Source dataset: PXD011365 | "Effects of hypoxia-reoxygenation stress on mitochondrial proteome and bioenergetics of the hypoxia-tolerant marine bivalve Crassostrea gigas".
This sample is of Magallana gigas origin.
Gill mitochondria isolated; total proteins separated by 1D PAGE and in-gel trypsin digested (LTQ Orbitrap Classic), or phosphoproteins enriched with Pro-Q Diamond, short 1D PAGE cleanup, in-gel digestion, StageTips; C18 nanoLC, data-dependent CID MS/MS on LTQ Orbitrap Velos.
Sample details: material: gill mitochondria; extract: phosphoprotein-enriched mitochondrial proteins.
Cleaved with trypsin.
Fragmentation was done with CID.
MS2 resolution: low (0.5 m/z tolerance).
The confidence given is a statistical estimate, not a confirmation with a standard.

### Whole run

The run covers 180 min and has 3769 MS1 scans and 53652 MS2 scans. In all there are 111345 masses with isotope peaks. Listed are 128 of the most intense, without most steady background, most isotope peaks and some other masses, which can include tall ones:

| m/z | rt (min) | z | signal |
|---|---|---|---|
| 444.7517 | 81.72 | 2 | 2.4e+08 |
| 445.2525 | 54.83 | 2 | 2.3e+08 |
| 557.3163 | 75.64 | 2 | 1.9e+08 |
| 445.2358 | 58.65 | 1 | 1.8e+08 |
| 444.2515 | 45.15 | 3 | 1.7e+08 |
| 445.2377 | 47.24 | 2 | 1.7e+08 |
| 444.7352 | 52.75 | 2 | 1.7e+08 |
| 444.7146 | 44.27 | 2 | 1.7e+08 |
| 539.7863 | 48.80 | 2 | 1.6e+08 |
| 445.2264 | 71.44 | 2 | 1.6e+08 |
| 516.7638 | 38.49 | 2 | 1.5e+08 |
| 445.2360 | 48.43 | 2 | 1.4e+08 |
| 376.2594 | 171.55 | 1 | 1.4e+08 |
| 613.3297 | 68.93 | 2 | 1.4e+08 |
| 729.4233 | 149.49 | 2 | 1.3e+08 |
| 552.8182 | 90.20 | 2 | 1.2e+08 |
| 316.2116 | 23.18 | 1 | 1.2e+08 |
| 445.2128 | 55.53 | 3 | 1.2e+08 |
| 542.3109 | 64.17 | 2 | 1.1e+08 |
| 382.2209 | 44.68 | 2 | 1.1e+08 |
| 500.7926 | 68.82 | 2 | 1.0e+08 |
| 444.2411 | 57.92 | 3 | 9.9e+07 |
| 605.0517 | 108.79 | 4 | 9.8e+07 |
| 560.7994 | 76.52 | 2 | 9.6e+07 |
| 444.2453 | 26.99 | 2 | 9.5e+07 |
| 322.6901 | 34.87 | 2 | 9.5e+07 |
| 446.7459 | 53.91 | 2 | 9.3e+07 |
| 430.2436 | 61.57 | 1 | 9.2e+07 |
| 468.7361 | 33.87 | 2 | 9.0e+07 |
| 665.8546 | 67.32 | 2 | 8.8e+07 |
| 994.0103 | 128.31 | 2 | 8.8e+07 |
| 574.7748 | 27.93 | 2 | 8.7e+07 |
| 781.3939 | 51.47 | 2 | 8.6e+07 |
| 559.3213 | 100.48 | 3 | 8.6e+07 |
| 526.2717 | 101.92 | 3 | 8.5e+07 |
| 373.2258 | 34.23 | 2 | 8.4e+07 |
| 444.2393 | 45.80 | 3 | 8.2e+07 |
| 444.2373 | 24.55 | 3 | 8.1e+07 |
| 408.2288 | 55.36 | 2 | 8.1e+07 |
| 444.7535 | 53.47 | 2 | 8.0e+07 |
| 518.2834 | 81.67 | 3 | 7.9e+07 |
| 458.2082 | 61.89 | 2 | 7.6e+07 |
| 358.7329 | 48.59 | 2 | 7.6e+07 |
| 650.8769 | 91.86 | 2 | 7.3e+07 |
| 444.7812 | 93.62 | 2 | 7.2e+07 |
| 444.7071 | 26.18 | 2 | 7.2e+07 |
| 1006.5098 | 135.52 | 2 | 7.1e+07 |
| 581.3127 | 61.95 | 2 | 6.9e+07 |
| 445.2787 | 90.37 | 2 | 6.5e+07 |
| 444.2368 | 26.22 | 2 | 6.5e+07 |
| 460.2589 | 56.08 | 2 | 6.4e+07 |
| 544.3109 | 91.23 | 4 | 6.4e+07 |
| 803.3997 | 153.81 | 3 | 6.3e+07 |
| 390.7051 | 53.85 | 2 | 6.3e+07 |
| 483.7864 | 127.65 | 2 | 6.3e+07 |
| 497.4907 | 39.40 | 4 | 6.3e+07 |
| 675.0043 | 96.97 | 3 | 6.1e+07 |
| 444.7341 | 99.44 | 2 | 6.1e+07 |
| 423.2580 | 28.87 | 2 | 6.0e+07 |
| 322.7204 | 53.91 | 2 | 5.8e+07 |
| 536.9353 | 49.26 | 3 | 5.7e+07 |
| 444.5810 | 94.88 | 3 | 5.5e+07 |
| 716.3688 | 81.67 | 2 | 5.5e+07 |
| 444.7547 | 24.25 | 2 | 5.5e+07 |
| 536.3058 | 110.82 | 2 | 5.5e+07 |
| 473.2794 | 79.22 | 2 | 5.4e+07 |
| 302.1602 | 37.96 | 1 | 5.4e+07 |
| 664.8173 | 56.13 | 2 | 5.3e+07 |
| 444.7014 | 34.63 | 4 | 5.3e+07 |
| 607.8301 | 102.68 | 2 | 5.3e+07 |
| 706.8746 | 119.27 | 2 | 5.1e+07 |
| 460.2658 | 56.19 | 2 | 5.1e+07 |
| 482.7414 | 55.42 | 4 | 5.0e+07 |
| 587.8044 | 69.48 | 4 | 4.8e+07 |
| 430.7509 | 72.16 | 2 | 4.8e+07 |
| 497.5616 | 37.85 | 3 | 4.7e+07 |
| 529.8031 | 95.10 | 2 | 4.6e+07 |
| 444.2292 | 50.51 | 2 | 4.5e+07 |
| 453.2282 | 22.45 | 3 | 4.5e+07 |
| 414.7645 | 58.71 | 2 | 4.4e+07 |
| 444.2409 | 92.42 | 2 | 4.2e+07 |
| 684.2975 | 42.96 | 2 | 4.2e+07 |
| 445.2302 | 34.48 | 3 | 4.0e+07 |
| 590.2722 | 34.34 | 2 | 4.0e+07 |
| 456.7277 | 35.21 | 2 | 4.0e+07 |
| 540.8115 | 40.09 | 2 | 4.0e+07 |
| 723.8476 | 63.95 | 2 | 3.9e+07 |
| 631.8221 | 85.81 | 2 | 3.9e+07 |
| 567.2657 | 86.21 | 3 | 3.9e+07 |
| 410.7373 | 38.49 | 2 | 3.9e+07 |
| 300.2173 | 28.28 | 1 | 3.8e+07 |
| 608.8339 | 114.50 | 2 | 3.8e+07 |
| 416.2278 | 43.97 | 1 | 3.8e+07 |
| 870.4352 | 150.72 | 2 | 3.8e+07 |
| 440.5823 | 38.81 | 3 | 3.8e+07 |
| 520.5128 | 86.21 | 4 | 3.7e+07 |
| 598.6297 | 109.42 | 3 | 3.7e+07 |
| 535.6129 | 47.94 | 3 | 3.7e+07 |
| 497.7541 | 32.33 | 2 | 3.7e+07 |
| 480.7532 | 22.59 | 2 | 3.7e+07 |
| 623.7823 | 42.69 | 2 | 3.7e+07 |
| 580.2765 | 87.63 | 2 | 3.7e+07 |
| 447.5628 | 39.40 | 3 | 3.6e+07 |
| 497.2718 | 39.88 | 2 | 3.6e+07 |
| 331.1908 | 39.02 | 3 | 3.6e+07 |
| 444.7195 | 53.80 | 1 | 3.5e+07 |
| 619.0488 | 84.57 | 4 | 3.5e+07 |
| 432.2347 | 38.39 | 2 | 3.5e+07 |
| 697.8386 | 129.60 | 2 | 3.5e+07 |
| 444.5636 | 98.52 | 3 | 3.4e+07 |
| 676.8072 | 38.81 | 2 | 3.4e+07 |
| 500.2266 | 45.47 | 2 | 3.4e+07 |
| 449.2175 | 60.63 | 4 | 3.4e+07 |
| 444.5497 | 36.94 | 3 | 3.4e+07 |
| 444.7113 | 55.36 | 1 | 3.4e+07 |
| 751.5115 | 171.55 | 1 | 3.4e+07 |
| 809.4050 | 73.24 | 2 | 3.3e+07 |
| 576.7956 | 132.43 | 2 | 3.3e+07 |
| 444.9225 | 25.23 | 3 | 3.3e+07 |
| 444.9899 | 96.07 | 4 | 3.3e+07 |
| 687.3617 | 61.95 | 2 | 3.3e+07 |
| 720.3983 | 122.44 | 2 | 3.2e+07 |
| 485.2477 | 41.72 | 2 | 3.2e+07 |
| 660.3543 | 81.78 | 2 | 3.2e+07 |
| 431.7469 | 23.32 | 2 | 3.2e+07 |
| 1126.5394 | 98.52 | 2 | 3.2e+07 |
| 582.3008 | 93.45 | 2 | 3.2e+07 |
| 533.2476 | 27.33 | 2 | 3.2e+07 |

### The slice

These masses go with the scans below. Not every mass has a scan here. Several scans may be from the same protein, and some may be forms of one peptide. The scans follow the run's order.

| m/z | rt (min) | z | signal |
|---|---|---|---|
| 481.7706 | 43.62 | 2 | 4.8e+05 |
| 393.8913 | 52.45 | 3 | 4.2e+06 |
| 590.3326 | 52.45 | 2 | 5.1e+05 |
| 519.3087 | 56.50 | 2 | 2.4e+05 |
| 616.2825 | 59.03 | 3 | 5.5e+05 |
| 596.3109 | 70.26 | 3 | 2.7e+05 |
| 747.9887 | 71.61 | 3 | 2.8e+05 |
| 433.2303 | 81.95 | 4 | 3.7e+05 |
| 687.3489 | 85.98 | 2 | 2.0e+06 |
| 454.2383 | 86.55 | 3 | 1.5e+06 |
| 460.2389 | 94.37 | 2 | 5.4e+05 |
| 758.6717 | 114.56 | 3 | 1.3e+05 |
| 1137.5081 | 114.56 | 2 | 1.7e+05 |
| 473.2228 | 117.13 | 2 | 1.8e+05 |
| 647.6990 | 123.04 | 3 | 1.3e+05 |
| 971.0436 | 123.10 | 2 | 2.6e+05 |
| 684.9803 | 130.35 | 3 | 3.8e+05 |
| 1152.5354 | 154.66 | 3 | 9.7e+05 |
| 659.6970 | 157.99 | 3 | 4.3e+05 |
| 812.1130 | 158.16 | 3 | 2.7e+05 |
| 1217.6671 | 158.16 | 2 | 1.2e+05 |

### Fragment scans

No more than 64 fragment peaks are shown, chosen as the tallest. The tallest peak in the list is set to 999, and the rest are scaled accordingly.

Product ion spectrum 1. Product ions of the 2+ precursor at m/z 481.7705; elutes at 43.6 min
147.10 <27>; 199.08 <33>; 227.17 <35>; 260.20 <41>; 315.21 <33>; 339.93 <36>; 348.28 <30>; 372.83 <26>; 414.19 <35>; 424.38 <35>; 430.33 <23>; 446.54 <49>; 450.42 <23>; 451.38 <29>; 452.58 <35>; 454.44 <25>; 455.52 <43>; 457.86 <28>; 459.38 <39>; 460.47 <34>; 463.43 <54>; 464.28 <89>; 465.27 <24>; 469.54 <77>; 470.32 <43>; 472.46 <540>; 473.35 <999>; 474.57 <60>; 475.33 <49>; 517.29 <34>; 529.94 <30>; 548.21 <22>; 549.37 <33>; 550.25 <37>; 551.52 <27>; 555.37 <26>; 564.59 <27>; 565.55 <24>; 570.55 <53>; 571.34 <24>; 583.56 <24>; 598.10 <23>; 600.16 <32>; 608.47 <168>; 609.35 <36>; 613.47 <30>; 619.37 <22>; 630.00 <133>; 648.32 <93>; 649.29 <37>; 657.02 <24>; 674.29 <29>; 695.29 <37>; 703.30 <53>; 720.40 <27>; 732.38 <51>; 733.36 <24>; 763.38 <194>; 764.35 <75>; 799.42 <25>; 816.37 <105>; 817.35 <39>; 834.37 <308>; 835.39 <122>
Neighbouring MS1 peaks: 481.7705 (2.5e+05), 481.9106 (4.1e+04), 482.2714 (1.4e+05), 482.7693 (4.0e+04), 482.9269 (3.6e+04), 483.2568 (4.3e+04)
Likeliest peptide: KADMSGLLK
Probability: 99%
Peak assignments: 147.10 [y1+], 260.20 [y2+], 430.33 [y4+], 517.29 [y5+], 648.32 [y6+], 763.38 [y7+], 834.37 [y8+], 315.21 [b3+], 703.30 [b7+], 816.37 [b8+], 799.42 [b8-NH3+], 472.46 [prec-H2O++], 649.29 [y6+ M+1], 764.35 [y7+ M+1], 835.39 [y8+ M+1]

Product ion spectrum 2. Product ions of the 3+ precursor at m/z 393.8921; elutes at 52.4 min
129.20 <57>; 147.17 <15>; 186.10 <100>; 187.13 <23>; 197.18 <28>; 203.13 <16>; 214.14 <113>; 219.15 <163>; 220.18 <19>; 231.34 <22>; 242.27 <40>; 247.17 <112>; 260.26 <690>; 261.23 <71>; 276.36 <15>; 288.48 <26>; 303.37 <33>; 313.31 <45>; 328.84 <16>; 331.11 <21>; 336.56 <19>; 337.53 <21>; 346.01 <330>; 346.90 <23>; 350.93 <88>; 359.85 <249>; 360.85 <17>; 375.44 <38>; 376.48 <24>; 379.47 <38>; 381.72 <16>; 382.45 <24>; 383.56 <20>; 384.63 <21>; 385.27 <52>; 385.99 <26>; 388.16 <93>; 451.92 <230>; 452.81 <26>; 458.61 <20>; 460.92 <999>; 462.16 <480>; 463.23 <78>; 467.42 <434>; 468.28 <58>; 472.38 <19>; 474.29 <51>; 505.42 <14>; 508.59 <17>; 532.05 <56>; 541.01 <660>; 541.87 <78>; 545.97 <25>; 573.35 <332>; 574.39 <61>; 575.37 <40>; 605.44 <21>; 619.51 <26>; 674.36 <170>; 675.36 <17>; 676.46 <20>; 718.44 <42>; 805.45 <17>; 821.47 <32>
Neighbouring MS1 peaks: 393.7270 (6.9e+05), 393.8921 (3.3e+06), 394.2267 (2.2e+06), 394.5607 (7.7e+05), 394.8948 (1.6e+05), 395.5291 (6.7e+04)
Likeliest peptide: VFKETLSDIK
Probability: 99%
Peak assignments: 260.26 [y2+], 676.46 [y6+], 467.42 [y8++], 541.01 [y9++], 247.17 [b2+], 605.44 [b5+], 303.37 [b5++], 718.44 [b6+], 359.85 [b6++], 460.92 [b8++], 350.93 [b6-H2O++], 451.92 [b8-H2O++], 219.15 [a2+], 388.16 [prec-H2O+++]

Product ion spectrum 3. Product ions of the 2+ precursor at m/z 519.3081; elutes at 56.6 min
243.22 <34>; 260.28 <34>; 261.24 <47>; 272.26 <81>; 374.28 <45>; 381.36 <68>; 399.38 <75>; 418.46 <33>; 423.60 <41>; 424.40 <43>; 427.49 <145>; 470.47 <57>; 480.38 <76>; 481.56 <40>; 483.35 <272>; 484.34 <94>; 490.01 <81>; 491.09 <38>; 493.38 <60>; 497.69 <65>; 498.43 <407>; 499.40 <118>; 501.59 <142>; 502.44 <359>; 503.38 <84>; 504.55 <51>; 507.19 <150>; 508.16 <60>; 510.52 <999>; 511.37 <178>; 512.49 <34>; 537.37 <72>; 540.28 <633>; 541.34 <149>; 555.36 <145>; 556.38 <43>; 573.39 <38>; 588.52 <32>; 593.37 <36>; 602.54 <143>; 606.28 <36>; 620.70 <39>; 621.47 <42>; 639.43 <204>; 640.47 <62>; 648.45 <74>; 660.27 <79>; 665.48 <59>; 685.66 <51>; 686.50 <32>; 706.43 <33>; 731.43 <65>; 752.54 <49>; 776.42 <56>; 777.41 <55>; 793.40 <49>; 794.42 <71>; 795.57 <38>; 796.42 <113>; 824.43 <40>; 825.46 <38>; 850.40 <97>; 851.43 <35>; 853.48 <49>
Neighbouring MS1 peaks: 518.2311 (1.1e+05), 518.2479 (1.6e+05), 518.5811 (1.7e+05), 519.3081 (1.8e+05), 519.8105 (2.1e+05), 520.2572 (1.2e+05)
Likeliest peptide: ALTLVGPNPR
Probability: 99%
Peak assignments: 272.26 [y2+], 483.35 [y4+], 540.28 [y5+], 639.43 [y6+], 752.54 [y7+], 853.48 [y8+], 427.49 [y8++], 399.38 [b4+], 498.43 [b5+], 555.36 [b6+], 381.36 [b4-H2O+], 480.38 [b5-H2O+], 537.37 [b6-H2O+], 510.52 [prec-H2O++], 484.34 [y4+ M+1], 499.40 [b5+ M+1], 541.34 [y5+ M+1], 556.38 [b6+ M+1], 640.47 [y6+ M+1]

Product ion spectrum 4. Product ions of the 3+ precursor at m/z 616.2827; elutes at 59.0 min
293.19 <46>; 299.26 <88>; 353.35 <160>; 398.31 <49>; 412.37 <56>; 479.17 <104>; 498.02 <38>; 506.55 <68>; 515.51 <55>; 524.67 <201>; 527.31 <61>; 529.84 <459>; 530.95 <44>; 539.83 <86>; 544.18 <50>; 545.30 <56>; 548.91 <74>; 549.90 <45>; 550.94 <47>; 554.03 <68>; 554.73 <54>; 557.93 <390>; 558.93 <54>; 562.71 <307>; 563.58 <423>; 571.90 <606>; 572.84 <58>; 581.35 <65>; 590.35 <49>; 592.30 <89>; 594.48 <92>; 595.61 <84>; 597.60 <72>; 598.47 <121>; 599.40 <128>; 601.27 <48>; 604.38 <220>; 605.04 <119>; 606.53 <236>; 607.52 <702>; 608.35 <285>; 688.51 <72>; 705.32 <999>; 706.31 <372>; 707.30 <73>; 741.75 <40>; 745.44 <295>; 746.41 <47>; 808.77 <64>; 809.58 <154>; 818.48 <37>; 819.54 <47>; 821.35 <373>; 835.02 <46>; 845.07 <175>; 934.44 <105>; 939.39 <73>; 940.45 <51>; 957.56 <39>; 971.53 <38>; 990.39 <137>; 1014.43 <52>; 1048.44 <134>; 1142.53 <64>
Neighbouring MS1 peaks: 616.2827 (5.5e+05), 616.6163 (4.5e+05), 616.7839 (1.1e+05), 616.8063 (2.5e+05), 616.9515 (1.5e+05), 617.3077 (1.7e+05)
Likeliest peptide: GTAQNC[Carbamidomethyl]PGDKLPDKWC[Carbamidomethyl]
Probability: 90%
Peak assignments: 705.32 [y5+], 353.35 [y5++], 818.48 [y6+], 688.51 [y11++], 745.44 [y12++], 809.58 [y13++], 845.07 [y14++], 515.51 [b10++], 1142.53 [b11+], 571.90 [b11++], 835.02 [b15++], 599.40 [y10-H2O++], 562.71 [b11-H2O++], 563.58 [y14+++ or b11-NH3++], 706.31 [y5+ M+1]

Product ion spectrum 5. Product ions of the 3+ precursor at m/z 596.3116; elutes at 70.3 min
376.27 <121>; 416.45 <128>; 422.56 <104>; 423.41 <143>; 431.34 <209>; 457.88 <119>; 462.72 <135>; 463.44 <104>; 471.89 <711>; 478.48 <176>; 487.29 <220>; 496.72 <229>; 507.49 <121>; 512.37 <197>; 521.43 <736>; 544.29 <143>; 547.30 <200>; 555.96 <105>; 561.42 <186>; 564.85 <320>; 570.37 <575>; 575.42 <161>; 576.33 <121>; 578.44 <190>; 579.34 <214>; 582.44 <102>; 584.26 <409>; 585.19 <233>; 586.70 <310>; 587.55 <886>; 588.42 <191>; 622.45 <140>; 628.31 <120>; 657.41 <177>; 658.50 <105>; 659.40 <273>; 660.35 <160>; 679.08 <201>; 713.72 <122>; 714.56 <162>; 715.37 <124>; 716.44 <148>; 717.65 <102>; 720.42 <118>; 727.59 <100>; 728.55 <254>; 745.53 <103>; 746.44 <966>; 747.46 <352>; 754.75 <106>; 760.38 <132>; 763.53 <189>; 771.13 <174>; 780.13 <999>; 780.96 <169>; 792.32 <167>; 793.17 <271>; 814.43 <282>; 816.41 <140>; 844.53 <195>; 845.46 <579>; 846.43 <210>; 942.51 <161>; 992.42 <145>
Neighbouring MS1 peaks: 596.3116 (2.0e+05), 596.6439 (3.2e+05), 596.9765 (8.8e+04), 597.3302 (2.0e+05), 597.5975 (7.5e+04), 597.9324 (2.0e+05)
Likeliest peptide: VEGKDGEVQVSDLVQGK
Probability: 99%
Peak assignments: 431.34 [y4+], 544.29 [y5+], 659.40 [y6+], 746.44 [y7+], 845.46 [y8+], 423.41 [y8++], 487.29 [y9++], 780.13 [y15++], 844.53 [y16++], 814.43 [b8+], 942.51 [b9+], 471.89 [b9++], 521.43 [b10++], 564.85 [b11++], 622.45 [b12++], 728.55 [b14++], 747.46 [y7+ M+1], 846.43 [y8+ M+1]

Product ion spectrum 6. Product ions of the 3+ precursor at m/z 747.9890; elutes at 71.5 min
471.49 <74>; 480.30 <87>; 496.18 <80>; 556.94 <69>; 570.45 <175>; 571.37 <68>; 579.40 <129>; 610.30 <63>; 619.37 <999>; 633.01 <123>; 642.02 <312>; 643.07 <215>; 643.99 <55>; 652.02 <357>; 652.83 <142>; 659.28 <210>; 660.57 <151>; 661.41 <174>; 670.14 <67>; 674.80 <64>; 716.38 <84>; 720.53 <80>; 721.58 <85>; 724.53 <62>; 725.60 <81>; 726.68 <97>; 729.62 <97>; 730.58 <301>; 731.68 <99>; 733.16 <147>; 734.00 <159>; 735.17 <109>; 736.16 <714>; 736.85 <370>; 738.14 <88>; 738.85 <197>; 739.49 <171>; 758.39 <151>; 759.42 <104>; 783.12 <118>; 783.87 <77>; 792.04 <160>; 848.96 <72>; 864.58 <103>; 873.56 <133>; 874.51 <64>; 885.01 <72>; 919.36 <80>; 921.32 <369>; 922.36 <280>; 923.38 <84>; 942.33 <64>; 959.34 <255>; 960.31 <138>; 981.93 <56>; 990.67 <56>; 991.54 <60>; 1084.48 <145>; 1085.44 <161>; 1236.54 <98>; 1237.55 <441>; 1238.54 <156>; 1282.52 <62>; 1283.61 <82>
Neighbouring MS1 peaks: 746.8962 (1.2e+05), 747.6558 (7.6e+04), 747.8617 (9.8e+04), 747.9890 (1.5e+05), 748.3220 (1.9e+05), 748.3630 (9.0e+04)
Likeliest peptide: C[Carbamidomethyl]FQ[Deamidated]HGQSNPTYYVYYADK
Probability: 25%
Close rivals: C[Carbamidomethyl]FQHGQ[Deamidated]SNPTYYVYYADK, 25%; C[Carbamidomethyl]FQHGQSN[Deamidated]PTYYVYYADK, 20%
Peak assignments, taking the likeliest candidate: 496.18 [y4+], 659.28 [y5+], 758.39 [y6+], 921.32 [y7+], 1084.48 [y8+], 1282.52 [y10+], 642.02 [y10++], 661.41 [b11++], 942.33 [b8-H2O+], 981.93 [b16-H2O++]

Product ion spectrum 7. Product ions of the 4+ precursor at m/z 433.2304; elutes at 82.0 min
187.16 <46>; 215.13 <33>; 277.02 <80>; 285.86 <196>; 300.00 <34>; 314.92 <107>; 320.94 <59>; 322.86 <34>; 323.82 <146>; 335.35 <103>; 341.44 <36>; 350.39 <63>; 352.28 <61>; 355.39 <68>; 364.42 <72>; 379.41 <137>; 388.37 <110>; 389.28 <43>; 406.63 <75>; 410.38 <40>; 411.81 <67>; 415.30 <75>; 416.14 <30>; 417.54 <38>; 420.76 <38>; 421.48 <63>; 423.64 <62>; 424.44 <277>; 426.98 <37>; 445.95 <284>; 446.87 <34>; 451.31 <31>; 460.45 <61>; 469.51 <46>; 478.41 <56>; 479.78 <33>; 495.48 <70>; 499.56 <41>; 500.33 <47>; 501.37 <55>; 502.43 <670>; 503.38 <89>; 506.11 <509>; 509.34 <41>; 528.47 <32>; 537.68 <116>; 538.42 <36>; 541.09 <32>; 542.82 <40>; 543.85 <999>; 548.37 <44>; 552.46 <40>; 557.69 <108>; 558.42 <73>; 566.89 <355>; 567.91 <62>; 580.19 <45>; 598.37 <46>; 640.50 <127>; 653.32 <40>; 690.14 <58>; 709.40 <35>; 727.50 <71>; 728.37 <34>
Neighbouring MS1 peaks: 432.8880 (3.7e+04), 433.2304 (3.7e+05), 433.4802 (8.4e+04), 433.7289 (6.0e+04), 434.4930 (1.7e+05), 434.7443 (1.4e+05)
Likeliest peptide: TLHVFELDEEKLEK
Probability: 99%
Peak assignments: 323.82 [y5++], 388.37 [y6++], 445.95 [y7++], 502.43 [y8++], 335.35 [y8+++], 566.89 [y9++], 640.50 [y10++], 506.11 [y12+++], 543.85 [y13+++], 215.13 [b2+], 352.28 [b3+], 451.31 [b4+], 598.37 [b5+], 727.50 [b6+], 187.16 [a2+], 728.37 [b6+ M+1]

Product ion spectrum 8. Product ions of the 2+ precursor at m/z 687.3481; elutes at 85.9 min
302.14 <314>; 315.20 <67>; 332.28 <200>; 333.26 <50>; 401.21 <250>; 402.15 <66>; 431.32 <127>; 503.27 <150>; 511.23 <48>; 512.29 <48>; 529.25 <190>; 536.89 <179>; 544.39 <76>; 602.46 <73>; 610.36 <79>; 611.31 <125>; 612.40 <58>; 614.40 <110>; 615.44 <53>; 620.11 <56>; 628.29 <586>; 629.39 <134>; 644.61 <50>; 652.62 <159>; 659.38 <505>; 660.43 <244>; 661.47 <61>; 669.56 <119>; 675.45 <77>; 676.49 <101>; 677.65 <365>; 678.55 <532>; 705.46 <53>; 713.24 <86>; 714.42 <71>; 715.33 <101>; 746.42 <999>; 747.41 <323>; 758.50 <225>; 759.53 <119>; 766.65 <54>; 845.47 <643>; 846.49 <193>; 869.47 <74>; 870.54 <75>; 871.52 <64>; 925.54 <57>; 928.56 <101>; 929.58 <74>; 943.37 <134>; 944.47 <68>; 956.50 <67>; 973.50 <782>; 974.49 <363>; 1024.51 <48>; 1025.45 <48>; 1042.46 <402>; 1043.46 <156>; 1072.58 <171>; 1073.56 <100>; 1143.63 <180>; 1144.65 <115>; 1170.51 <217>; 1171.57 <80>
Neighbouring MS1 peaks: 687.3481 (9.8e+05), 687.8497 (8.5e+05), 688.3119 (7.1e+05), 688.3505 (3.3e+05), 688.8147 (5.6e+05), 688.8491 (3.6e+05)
Against scan 5, the neutral mass is about 413.23 Da lighter. Shared peaks include scan 5's y4+, y5+, y6+, y7+ and y8+. Shifted by that mass: that scan's b8+ to 401.21 (b4+ here), b9+ to 529.25 (b5+ here).
Likeliest peptide: DGEVQVSDLVQGK
Probability: 99%
Peak assignments: 332.28 [y3+], 431.32 [y4+], 544.39 [y5+], 659.38 [y6+], 746.42 [y7+], 845.47 [y8+], 973.50 [y9+], 1072.58 [y10+], 536.89 [y10++], 302.14 [b3+], 401.21 [b4+], 529.25 [b5+], 628.29 [b6+], 715.33 [b7+], 943.37 [b9+], 1042.46 [b10+], 1170.51 [b11+], 315.20 [y3-NH3+], 956.50 [y9-NH3+], 511.23 [b5-H2O+], 610.36 [b6-H2O+], 611.31 [b6-NH3+], 925.54 [b9-H2O+], 1024.51 [b10-H2O+], 678.55 [prec-H2O++], 402.15 [b4+ M+1], 612.40 [b6-NH3+ M+1], 629.39 [b6+ M+1], 660.43 [y6+ M+1], 747.41 [y7+ M+1], 846.49 [y8+ M+1], 944.47 [b9+ M+1], 974.49 [y9+ M+1], 1043.46 [b10+ M+1], 1073.56 [y10+ M+1], 1171.57 [b11+ M+1]

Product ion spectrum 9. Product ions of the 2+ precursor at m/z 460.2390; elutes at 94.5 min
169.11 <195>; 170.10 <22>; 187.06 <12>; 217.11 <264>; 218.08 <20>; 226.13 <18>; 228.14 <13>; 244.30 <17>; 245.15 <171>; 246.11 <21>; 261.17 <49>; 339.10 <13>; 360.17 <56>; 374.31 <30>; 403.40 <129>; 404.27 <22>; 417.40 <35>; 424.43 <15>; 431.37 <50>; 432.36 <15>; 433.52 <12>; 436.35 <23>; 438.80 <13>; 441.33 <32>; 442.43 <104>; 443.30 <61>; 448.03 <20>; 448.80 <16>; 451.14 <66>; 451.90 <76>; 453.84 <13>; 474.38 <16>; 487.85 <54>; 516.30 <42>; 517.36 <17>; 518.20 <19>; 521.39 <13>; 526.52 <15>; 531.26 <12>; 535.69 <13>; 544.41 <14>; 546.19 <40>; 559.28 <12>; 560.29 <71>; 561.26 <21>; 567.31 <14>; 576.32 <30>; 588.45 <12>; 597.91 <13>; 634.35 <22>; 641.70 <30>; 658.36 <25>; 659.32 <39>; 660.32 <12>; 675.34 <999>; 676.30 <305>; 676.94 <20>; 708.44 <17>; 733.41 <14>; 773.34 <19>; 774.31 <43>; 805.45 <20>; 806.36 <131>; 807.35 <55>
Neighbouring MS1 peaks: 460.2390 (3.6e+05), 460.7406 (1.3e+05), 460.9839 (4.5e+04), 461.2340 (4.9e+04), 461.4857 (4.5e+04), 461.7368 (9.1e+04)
Likeliest peptide: LMDWLNK
Probability: 99%
Peak assignments: 261.17 [y2+], 374.31 [y3+], 560.29 [y4+], 675.34 [y5+], 806.36 [y6+], 245.15 [b2+], 360.17 [b3+], 546.19 [b4+], 659.32 [b5+], 658.36 [y5-NH3+], 217.11 [a2+], 561.26 [y4+ M+1], 660.32 [b5+ M+1], 676.30 [y5+ M+1], 807.35 [y6+ M+1]

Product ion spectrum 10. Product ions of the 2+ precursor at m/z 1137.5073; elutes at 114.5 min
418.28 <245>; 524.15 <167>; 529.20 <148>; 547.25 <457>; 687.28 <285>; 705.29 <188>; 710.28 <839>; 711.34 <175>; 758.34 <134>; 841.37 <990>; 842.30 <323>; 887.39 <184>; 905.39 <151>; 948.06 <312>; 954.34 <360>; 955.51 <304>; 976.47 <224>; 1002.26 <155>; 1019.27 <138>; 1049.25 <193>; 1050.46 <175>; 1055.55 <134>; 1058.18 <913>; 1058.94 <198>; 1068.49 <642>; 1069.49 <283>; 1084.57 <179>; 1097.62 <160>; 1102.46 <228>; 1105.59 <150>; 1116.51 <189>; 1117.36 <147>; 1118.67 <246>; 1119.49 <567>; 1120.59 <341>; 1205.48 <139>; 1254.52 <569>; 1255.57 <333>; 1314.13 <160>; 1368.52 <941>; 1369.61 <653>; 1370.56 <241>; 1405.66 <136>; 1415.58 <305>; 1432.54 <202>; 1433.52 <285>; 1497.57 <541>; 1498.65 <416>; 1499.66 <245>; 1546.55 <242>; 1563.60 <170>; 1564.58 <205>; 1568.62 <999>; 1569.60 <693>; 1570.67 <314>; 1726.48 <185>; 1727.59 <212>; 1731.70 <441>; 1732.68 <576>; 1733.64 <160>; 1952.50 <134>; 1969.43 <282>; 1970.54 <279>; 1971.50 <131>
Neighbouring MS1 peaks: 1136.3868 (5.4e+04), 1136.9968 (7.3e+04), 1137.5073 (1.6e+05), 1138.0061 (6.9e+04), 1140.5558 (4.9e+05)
Likeliest peptide: SAYGYYAENDANLMYEIGTK as its M+1 isotope
Probability: 99%
Peak assignments: 418.28 [y4+], 547.25 [y5+], 710.28 [y6+], 841.37 [y7+], 954.34 [y8+], 1068.49 [y9+], 1254.52 [y11+], 1368.52 [y12+], 1497.57 [y13+], 1568.62 [y14+], 1731.70 [y15+], 948.06 [y16++], 976.47 [y17++], 1058.18 [y18++], 705.29 [b6+], 905.39 [b8+], 1019.27 [b9+], 1205.48 [b11+], 1432.54 [b13+], 1563.60 [b14+], 1726.48 [b15+], 529.20 [y5-H2O+], 1084.57 [y19-H2O++], 524.15 [b5-H2O+], 687.28 [b6-H2O+], 758.34 [b7-H2O+], 887.39 [b8-H2O+], 1002.26 [b9-NH3+], 1546.55 [b14-NH3+], 711.34 [y6+ M+1], 842.30 [y7+ M+1], 1069.49 [y9+ M+1], 1255.57 [y11+ M+1], 1369.61 [y12+ M+1], 1498.65 [y13+ M+1], 1564.58 [b14+ M+1], 1569.60 [y14+ M+1], 1727.59 [b15+ M+1], 1732.68 [y15+ M+1]

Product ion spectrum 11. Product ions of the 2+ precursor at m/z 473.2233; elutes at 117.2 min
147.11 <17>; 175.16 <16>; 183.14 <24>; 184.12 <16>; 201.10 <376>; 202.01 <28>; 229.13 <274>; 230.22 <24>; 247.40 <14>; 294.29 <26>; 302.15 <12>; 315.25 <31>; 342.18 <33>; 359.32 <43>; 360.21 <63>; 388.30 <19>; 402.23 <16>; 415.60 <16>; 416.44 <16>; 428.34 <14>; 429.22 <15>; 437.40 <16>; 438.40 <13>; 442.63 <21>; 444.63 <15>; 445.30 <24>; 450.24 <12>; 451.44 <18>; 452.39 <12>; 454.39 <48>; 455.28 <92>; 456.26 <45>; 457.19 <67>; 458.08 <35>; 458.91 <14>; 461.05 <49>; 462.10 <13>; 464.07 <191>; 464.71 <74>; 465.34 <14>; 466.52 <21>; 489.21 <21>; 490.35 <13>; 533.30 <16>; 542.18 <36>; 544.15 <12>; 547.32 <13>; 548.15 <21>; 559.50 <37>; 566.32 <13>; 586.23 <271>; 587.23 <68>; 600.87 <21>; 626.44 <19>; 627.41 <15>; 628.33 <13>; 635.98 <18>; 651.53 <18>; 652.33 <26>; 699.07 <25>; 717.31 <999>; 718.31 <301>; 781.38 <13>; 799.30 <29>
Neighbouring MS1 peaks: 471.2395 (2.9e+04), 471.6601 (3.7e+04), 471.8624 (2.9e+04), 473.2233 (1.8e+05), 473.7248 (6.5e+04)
Likeliest peptide: DLMEYFK
Probability: 99%
Peak assignments: 294.29 [y2+], 457.19 [y3+], 586.23 [y4+], 717.31 [y5+], 359.32 [y5++], 229.13 [b2+], 360.21 [b3+], 489.21 [b4+], 652.33 [b5+], 799.30 [b6+], 342.18 [b3-H2O+], 201.10 [a2+], 464.07 [prec-H2O++], 587.23 [y4+ M+1], 718.31 [y5+ M+1]

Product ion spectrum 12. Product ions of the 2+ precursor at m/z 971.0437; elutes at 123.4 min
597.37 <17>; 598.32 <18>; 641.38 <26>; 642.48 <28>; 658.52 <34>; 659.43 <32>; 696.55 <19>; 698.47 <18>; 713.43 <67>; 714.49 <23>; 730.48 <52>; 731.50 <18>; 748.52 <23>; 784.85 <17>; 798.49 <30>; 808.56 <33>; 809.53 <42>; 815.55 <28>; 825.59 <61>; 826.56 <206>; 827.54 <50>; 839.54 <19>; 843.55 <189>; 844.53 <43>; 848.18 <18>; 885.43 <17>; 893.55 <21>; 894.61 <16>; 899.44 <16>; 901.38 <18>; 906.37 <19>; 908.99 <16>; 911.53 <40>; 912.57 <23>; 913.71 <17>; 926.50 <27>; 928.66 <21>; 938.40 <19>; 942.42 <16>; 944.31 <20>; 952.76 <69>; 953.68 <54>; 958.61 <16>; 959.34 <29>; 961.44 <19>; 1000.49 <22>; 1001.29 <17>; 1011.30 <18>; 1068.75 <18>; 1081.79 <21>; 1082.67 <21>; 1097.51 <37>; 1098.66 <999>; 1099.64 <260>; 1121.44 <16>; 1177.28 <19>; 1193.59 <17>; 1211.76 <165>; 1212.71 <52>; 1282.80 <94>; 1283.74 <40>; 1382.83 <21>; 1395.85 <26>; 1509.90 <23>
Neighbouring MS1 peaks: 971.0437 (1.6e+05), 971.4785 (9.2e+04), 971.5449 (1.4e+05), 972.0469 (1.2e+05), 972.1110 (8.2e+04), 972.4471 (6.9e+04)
Likeliest peptide: FVGQNLAIPNQSIIDAIK
Probability: 90%
Peak assignments: 1098.66 [y10+], 1211.76 [y11+], 1282.80 [y12+], 1395.85 [y13+], 1509.90 [y14+], 659.43 [b6+], 730.48 [b7+], 843.55 [b8+], 1382.83 [b13+], 641.38 [b6-H2O+], 642.48 [b6-NH3+], 713.43 [b7-NH3+], 825.59 [b8-H2O+], 826.56 [b8-NH3+], 815.55 [a8+], 714.49 [b7-NH3+ M+1], 731.50 [b7+ M+1], 827.54 [b8-NH3+ M+1], 844.53 [b8+ M+1], 1099.64 [y10+ M+1], 1212.71 [y11+ M+1], 1283.74 [y12+ M+1]

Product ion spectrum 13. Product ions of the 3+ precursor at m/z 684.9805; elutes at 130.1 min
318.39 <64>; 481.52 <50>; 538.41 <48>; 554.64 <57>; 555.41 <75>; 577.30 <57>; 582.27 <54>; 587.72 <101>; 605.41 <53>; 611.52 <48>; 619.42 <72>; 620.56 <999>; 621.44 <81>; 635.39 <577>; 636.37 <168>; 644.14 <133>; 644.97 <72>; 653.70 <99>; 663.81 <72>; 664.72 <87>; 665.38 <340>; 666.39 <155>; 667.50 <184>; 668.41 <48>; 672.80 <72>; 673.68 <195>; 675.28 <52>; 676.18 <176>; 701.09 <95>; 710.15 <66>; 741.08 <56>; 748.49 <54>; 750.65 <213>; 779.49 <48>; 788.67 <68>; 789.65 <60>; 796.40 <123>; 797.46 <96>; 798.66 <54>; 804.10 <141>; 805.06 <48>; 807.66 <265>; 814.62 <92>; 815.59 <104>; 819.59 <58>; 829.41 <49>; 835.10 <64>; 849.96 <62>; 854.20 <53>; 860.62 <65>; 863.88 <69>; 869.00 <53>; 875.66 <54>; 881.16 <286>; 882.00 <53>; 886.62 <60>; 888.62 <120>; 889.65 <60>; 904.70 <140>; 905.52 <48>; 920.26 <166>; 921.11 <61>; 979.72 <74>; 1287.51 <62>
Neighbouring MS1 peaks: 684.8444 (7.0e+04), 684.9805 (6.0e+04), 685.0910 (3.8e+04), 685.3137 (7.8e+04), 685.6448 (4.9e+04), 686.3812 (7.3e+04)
Likeliest peptide: EYFNEMPWHALPFSER
Probability: 99%
Peak assignments: 538.41 [y4+], 635.39 [y5+], 748.49 [y6+], 819.59 [y7+], 620.56 [y10++], 750.65 [y12++], 807.66 [y13++], 881.16 [y14++], 587.72 [y14+++], 653.70 [b10++], 875.66 [b14++], 665.38 [b5-H2O+], 796.40 [b6-H2O+], 1287.51 [b10-H2O+], 701.09 [b11-H2O++], 636.37 [y5+ M+1], 666.39 [b5-H2O+ M+1]

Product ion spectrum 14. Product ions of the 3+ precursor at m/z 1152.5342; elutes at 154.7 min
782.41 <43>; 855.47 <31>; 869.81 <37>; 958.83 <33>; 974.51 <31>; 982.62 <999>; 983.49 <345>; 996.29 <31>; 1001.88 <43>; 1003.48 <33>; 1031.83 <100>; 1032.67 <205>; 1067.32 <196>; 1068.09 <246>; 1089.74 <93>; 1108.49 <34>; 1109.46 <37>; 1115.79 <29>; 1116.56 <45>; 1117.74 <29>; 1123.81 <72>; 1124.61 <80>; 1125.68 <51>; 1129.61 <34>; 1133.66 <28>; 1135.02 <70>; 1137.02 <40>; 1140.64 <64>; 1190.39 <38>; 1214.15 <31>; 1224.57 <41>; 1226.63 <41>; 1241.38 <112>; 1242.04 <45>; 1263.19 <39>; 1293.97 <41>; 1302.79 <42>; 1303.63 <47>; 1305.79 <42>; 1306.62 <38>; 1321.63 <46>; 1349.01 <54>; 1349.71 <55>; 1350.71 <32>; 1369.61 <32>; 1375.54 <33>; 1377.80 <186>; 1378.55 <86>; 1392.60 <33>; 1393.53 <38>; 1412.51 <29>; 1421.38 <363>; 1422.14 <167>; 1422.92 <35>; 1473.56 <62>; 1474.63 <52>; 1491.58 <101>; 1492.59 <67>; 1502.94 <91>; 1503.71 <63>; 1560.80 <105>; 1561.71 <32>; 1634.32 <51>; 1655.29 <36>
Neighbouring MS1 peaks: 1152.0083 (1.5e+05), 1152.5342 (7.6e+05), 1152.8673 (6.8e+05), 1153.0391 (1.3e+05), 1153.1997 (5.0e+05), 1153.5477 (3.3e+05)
Likeliest peptide: TSFDYSGSEYAIAVPEREEVDIVDMEDIFK as its M+1 isotope
Probability: 70%
Peak assignments: 782.41 [y6+], 1224.57 [y10+], 982.62 [y16++], 1031.83 [y17++], 1067.32 [y18++], 1241.38 [y21++], 1377.80 [y24++], 1421.38 [y25++], 1502.94 [y26++], 1089.74 [y28+++], 974.51 [b9+], 1321.63 [b12+], 1392.60 [b13+], 1491.58 [b14+], 1303.63 [b12-H2O+], 1492.59 [b14+ M+1]

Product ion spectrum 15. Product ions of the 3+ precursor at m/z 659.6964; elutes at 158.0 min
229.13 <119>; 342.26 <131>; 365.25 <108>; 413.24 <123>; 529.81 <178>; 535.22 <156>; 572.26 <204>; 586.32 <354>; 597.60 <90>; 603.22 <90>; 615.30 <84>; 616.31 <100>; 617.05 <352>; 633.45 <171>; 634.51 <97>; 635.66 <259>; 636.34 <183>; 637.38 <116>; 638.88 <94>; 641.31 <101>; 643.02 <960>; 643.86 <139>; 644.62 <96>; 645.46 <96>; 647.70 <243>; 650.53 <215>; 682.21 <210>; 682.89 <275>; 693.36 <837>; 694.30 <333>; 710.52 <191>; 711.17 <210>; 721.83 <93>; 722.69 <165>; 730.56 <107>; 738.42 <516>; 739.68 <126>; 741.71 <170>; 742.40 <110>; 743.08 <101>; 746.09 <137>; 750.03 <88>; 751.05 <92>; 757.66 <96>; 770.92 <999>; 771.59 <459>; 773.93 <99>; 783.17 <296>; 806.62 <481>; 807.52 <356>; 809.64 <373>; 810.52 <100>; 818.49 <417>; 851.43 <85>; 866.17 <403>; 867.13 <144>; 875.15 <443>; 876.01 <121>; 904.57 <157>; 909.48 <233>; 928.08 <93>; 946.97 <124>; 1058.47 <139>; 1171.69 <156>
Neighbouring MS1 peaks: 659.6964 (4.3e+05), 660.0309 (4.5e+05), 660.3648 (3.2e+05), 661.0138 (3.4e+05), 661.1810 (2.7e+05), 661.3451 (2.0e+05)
Likeliest peptide: DLLASGILQM[Oxidation]ILGTGISMK
Probability: 99%
Peak assignments: 365.25 [y3+], 535.22 [y5+], 636.34 [y6+], 693.36 [y7+], 806.62 [y8+], 711.17 [y13++], 739.68 [y14++], 783.17 [y15++], 818.49 [y16++], 875.15 [y17++], 229.13 [b2+], 342.26 [b3+], 413.24 [b4+], 1058.47 [b10+], 529.81 [b10++], 1171.69 [b11+], 586.32 [b11++], 643.02 [b12++], 721.83 [b14++], 694.30 [y7+ M+1]

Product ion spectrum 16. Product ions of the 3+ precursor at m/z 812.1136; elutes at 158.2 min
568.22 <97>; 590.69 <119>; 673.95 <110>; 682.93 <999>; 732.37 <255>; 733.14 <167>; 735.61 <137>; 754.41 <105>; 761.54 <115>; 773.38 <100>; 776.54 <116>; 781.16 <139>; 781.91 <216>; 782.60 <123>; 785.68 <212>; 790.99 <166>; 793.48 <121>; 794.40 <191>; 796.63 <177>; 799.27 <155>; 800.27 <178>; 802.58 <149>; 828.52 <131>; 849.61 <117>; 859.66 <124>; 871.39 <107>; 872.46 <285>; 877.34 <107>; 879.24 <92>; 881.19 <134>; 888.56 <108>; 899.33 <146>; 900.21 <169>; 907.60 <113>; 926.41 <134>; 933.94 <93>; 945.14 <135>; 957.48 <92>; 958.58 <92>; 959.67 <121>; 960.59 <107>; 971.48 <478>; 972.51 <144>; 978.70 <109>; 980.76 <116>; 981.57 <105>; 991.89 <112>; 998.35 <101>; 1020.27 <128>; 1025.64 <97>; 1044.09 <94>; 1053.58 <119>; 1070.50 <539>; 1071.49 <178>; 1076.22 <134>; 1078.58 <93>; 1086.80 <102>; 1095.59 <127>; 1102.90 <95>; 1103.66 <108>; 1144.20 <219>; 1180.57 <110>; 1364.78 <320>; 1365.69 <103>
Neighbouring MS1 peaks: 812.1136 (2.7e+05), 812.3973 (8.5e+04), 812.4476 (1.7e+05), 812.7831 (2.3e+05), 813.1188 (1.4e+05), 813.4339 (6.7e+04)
Likeliest peptide: AVIFDLGGVVVPSPLAAFIEYEK
Probability: 99%
Peak assignments: 568.22 [y4+], 828.52 [y6+], 899.33 [y7+], 1180.57 [y10+], 1364.78 [y12+], 682.93 [y12++], 732.37 [y13++], 781.91 [y14++], 888.56 [y17++], 945.14 [y18++], 1076.22 [y20++], 773.38 [b8+], 872.46 [b9+], 971.48 [b10+], 1070.50 [b11+], 933.94 [b19++], 972.51 [b10+ M+1], 1071.49 [b11+ M+1], 1365.69 [y12+ M+1]

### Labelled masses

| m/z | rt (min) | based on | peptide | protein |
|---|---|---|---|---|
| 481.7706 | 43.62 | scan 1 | KADMSGLLK | Acyl-CoA dehydrogenase family member 10 (K1PQB4) |
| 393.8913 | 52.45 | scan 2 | VFKETLSDIK | Cytochrome b-c1 complex subunit 2, mitochondrial (A0A8W8MH45) |
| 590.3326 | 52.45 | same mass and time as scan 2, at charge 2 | VFKETLSDIK | Cytochrome b-c1 complex subunit 2, mitochondrial (A0A8W8MH45) |
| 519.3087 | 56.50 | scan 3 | ALTLVGPNPR | Solute carrier family 13 member 3 (A0A8W8KA96) |
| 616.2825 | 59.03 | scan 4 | GTAQNC[Carbamidomethyl]PGDKLPDKWC[Carbamidomethyl] | protein-disulfide reductase (K1QE20) |
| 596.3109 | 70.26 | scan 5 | VEGKDGEVQVSDLVQGK | protein-disulfide reductase (K1QE20) |
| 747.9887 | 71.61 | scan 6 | C[Carbamidomethyl]FQ[Deamidated]HGQSNPTYYVYYADK (only a guess) | Acyl-CoA dehydrogenase family member 10 (K1PQB4), if the peptide is right |
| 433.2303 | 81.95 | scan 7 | TLHVFELDEEKLEK | GB1/RHD3-type G domain-containing protein (A0A8W8I303) |
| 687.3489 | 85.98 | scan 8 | DGEVQVSDLVQGK | protein-disulfide reductase (K1QE20) |
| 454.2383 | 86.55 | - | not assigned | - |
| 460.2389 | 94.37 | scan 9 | LMDWLNK | Acyl-CoA dehydrogenase family member 10 (K1PQB4) |
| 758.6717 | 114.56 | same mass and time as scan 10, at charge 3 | SAYGYYAENDANLMYEIGTK as its M+1 isotope | Cytochrome b-c1 complex subunit 2, mitochondrial (A0A8W8MH45) |
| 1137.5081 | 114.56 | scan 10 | SAYGYYAENDANLMYEIGTK as its M+1 isotope | Cytochrome b-c1 complex subunit 2, mitochondrial (A0A8W8MH45) |
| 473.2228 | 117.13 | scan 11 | DLMEYFK | GB1/RHD3-type G domain-containing protein (A0A8W8I303) |
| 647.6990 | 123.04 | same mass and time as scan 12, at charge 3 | FVGQNLAIPNQSIIDAIK | Acyl-CoA dehydrogenase family member 10 (K1PQB4) |
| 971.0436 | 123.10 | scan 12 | FVGQNLAIPNQSIIDAIK | Acyl-CoA dehydrogenase family member 10 (K1PQB4) |
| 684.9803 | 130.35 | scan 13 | EYFNEMPWHALPFSER | protein-disulfide reductase (K1QE20) |
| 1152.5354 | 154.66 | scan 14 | TSFDYSGSEYAIAVPEREEVDIVDMEDIFK as its M+1 isotope (uncertain) | Cytochrome b-c1 complex subunit 2, mitochondrial (A0A8W8MH45), if the peptide is right |
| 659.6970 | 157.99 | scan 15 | DLLASGILQM[Oxidation]ILGTGISMK | Cytochrome b-c1 complex subunit 2, mitochondrial (A0A8W8MH45) |
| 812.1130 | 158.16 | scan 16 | AVIFDLGGVVVPSPLAAFIEYEK | Acyl-CoA dehydrogenase family member 10 (K1PQB4) |
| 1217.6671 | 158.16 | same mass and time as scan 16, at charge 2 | AVIFDLGGVVVPSPLAAFIEYEK | Acyl-CoA dehydrogenase family member 10 (K1PQB4) |

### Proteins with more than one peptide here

- Scans 1, 9, 12 and 16: 4 peptides of Acyl-CoA dehydrogenase family member 10 (CGI_10016329, K1PQB4, Magallana gigas). These scans cover residues 11-33, 83-109 and 410-416 of its 1098 residues. Scan 6 may belong here too.
- Scans 2, 10 and 15: 3 peptides of Cytochrome b-c1 complex subunit 2, mitochondrial (A0A8W8MH45, Magallana gigas). These scans cover residues 320-338, 396-405 and 418-437 of its 484 residues. Scan 14 may belong here too.
- Scans 4, 5, 8 and 13: 4 peptides of protein-disulfide reductase (CGI_10009812, K1QE20, Magallana gigas). These scans cover residues 11-27, 79-94 and 128-143 of its 143 residues.
- Scans 7 and 11: 2 peptides of GB1/RHD3-type G domain-containing protein (A0A8W8I303, Magallana gigas). These scans cover residues 35-48 and 319-325 of its 544 residues.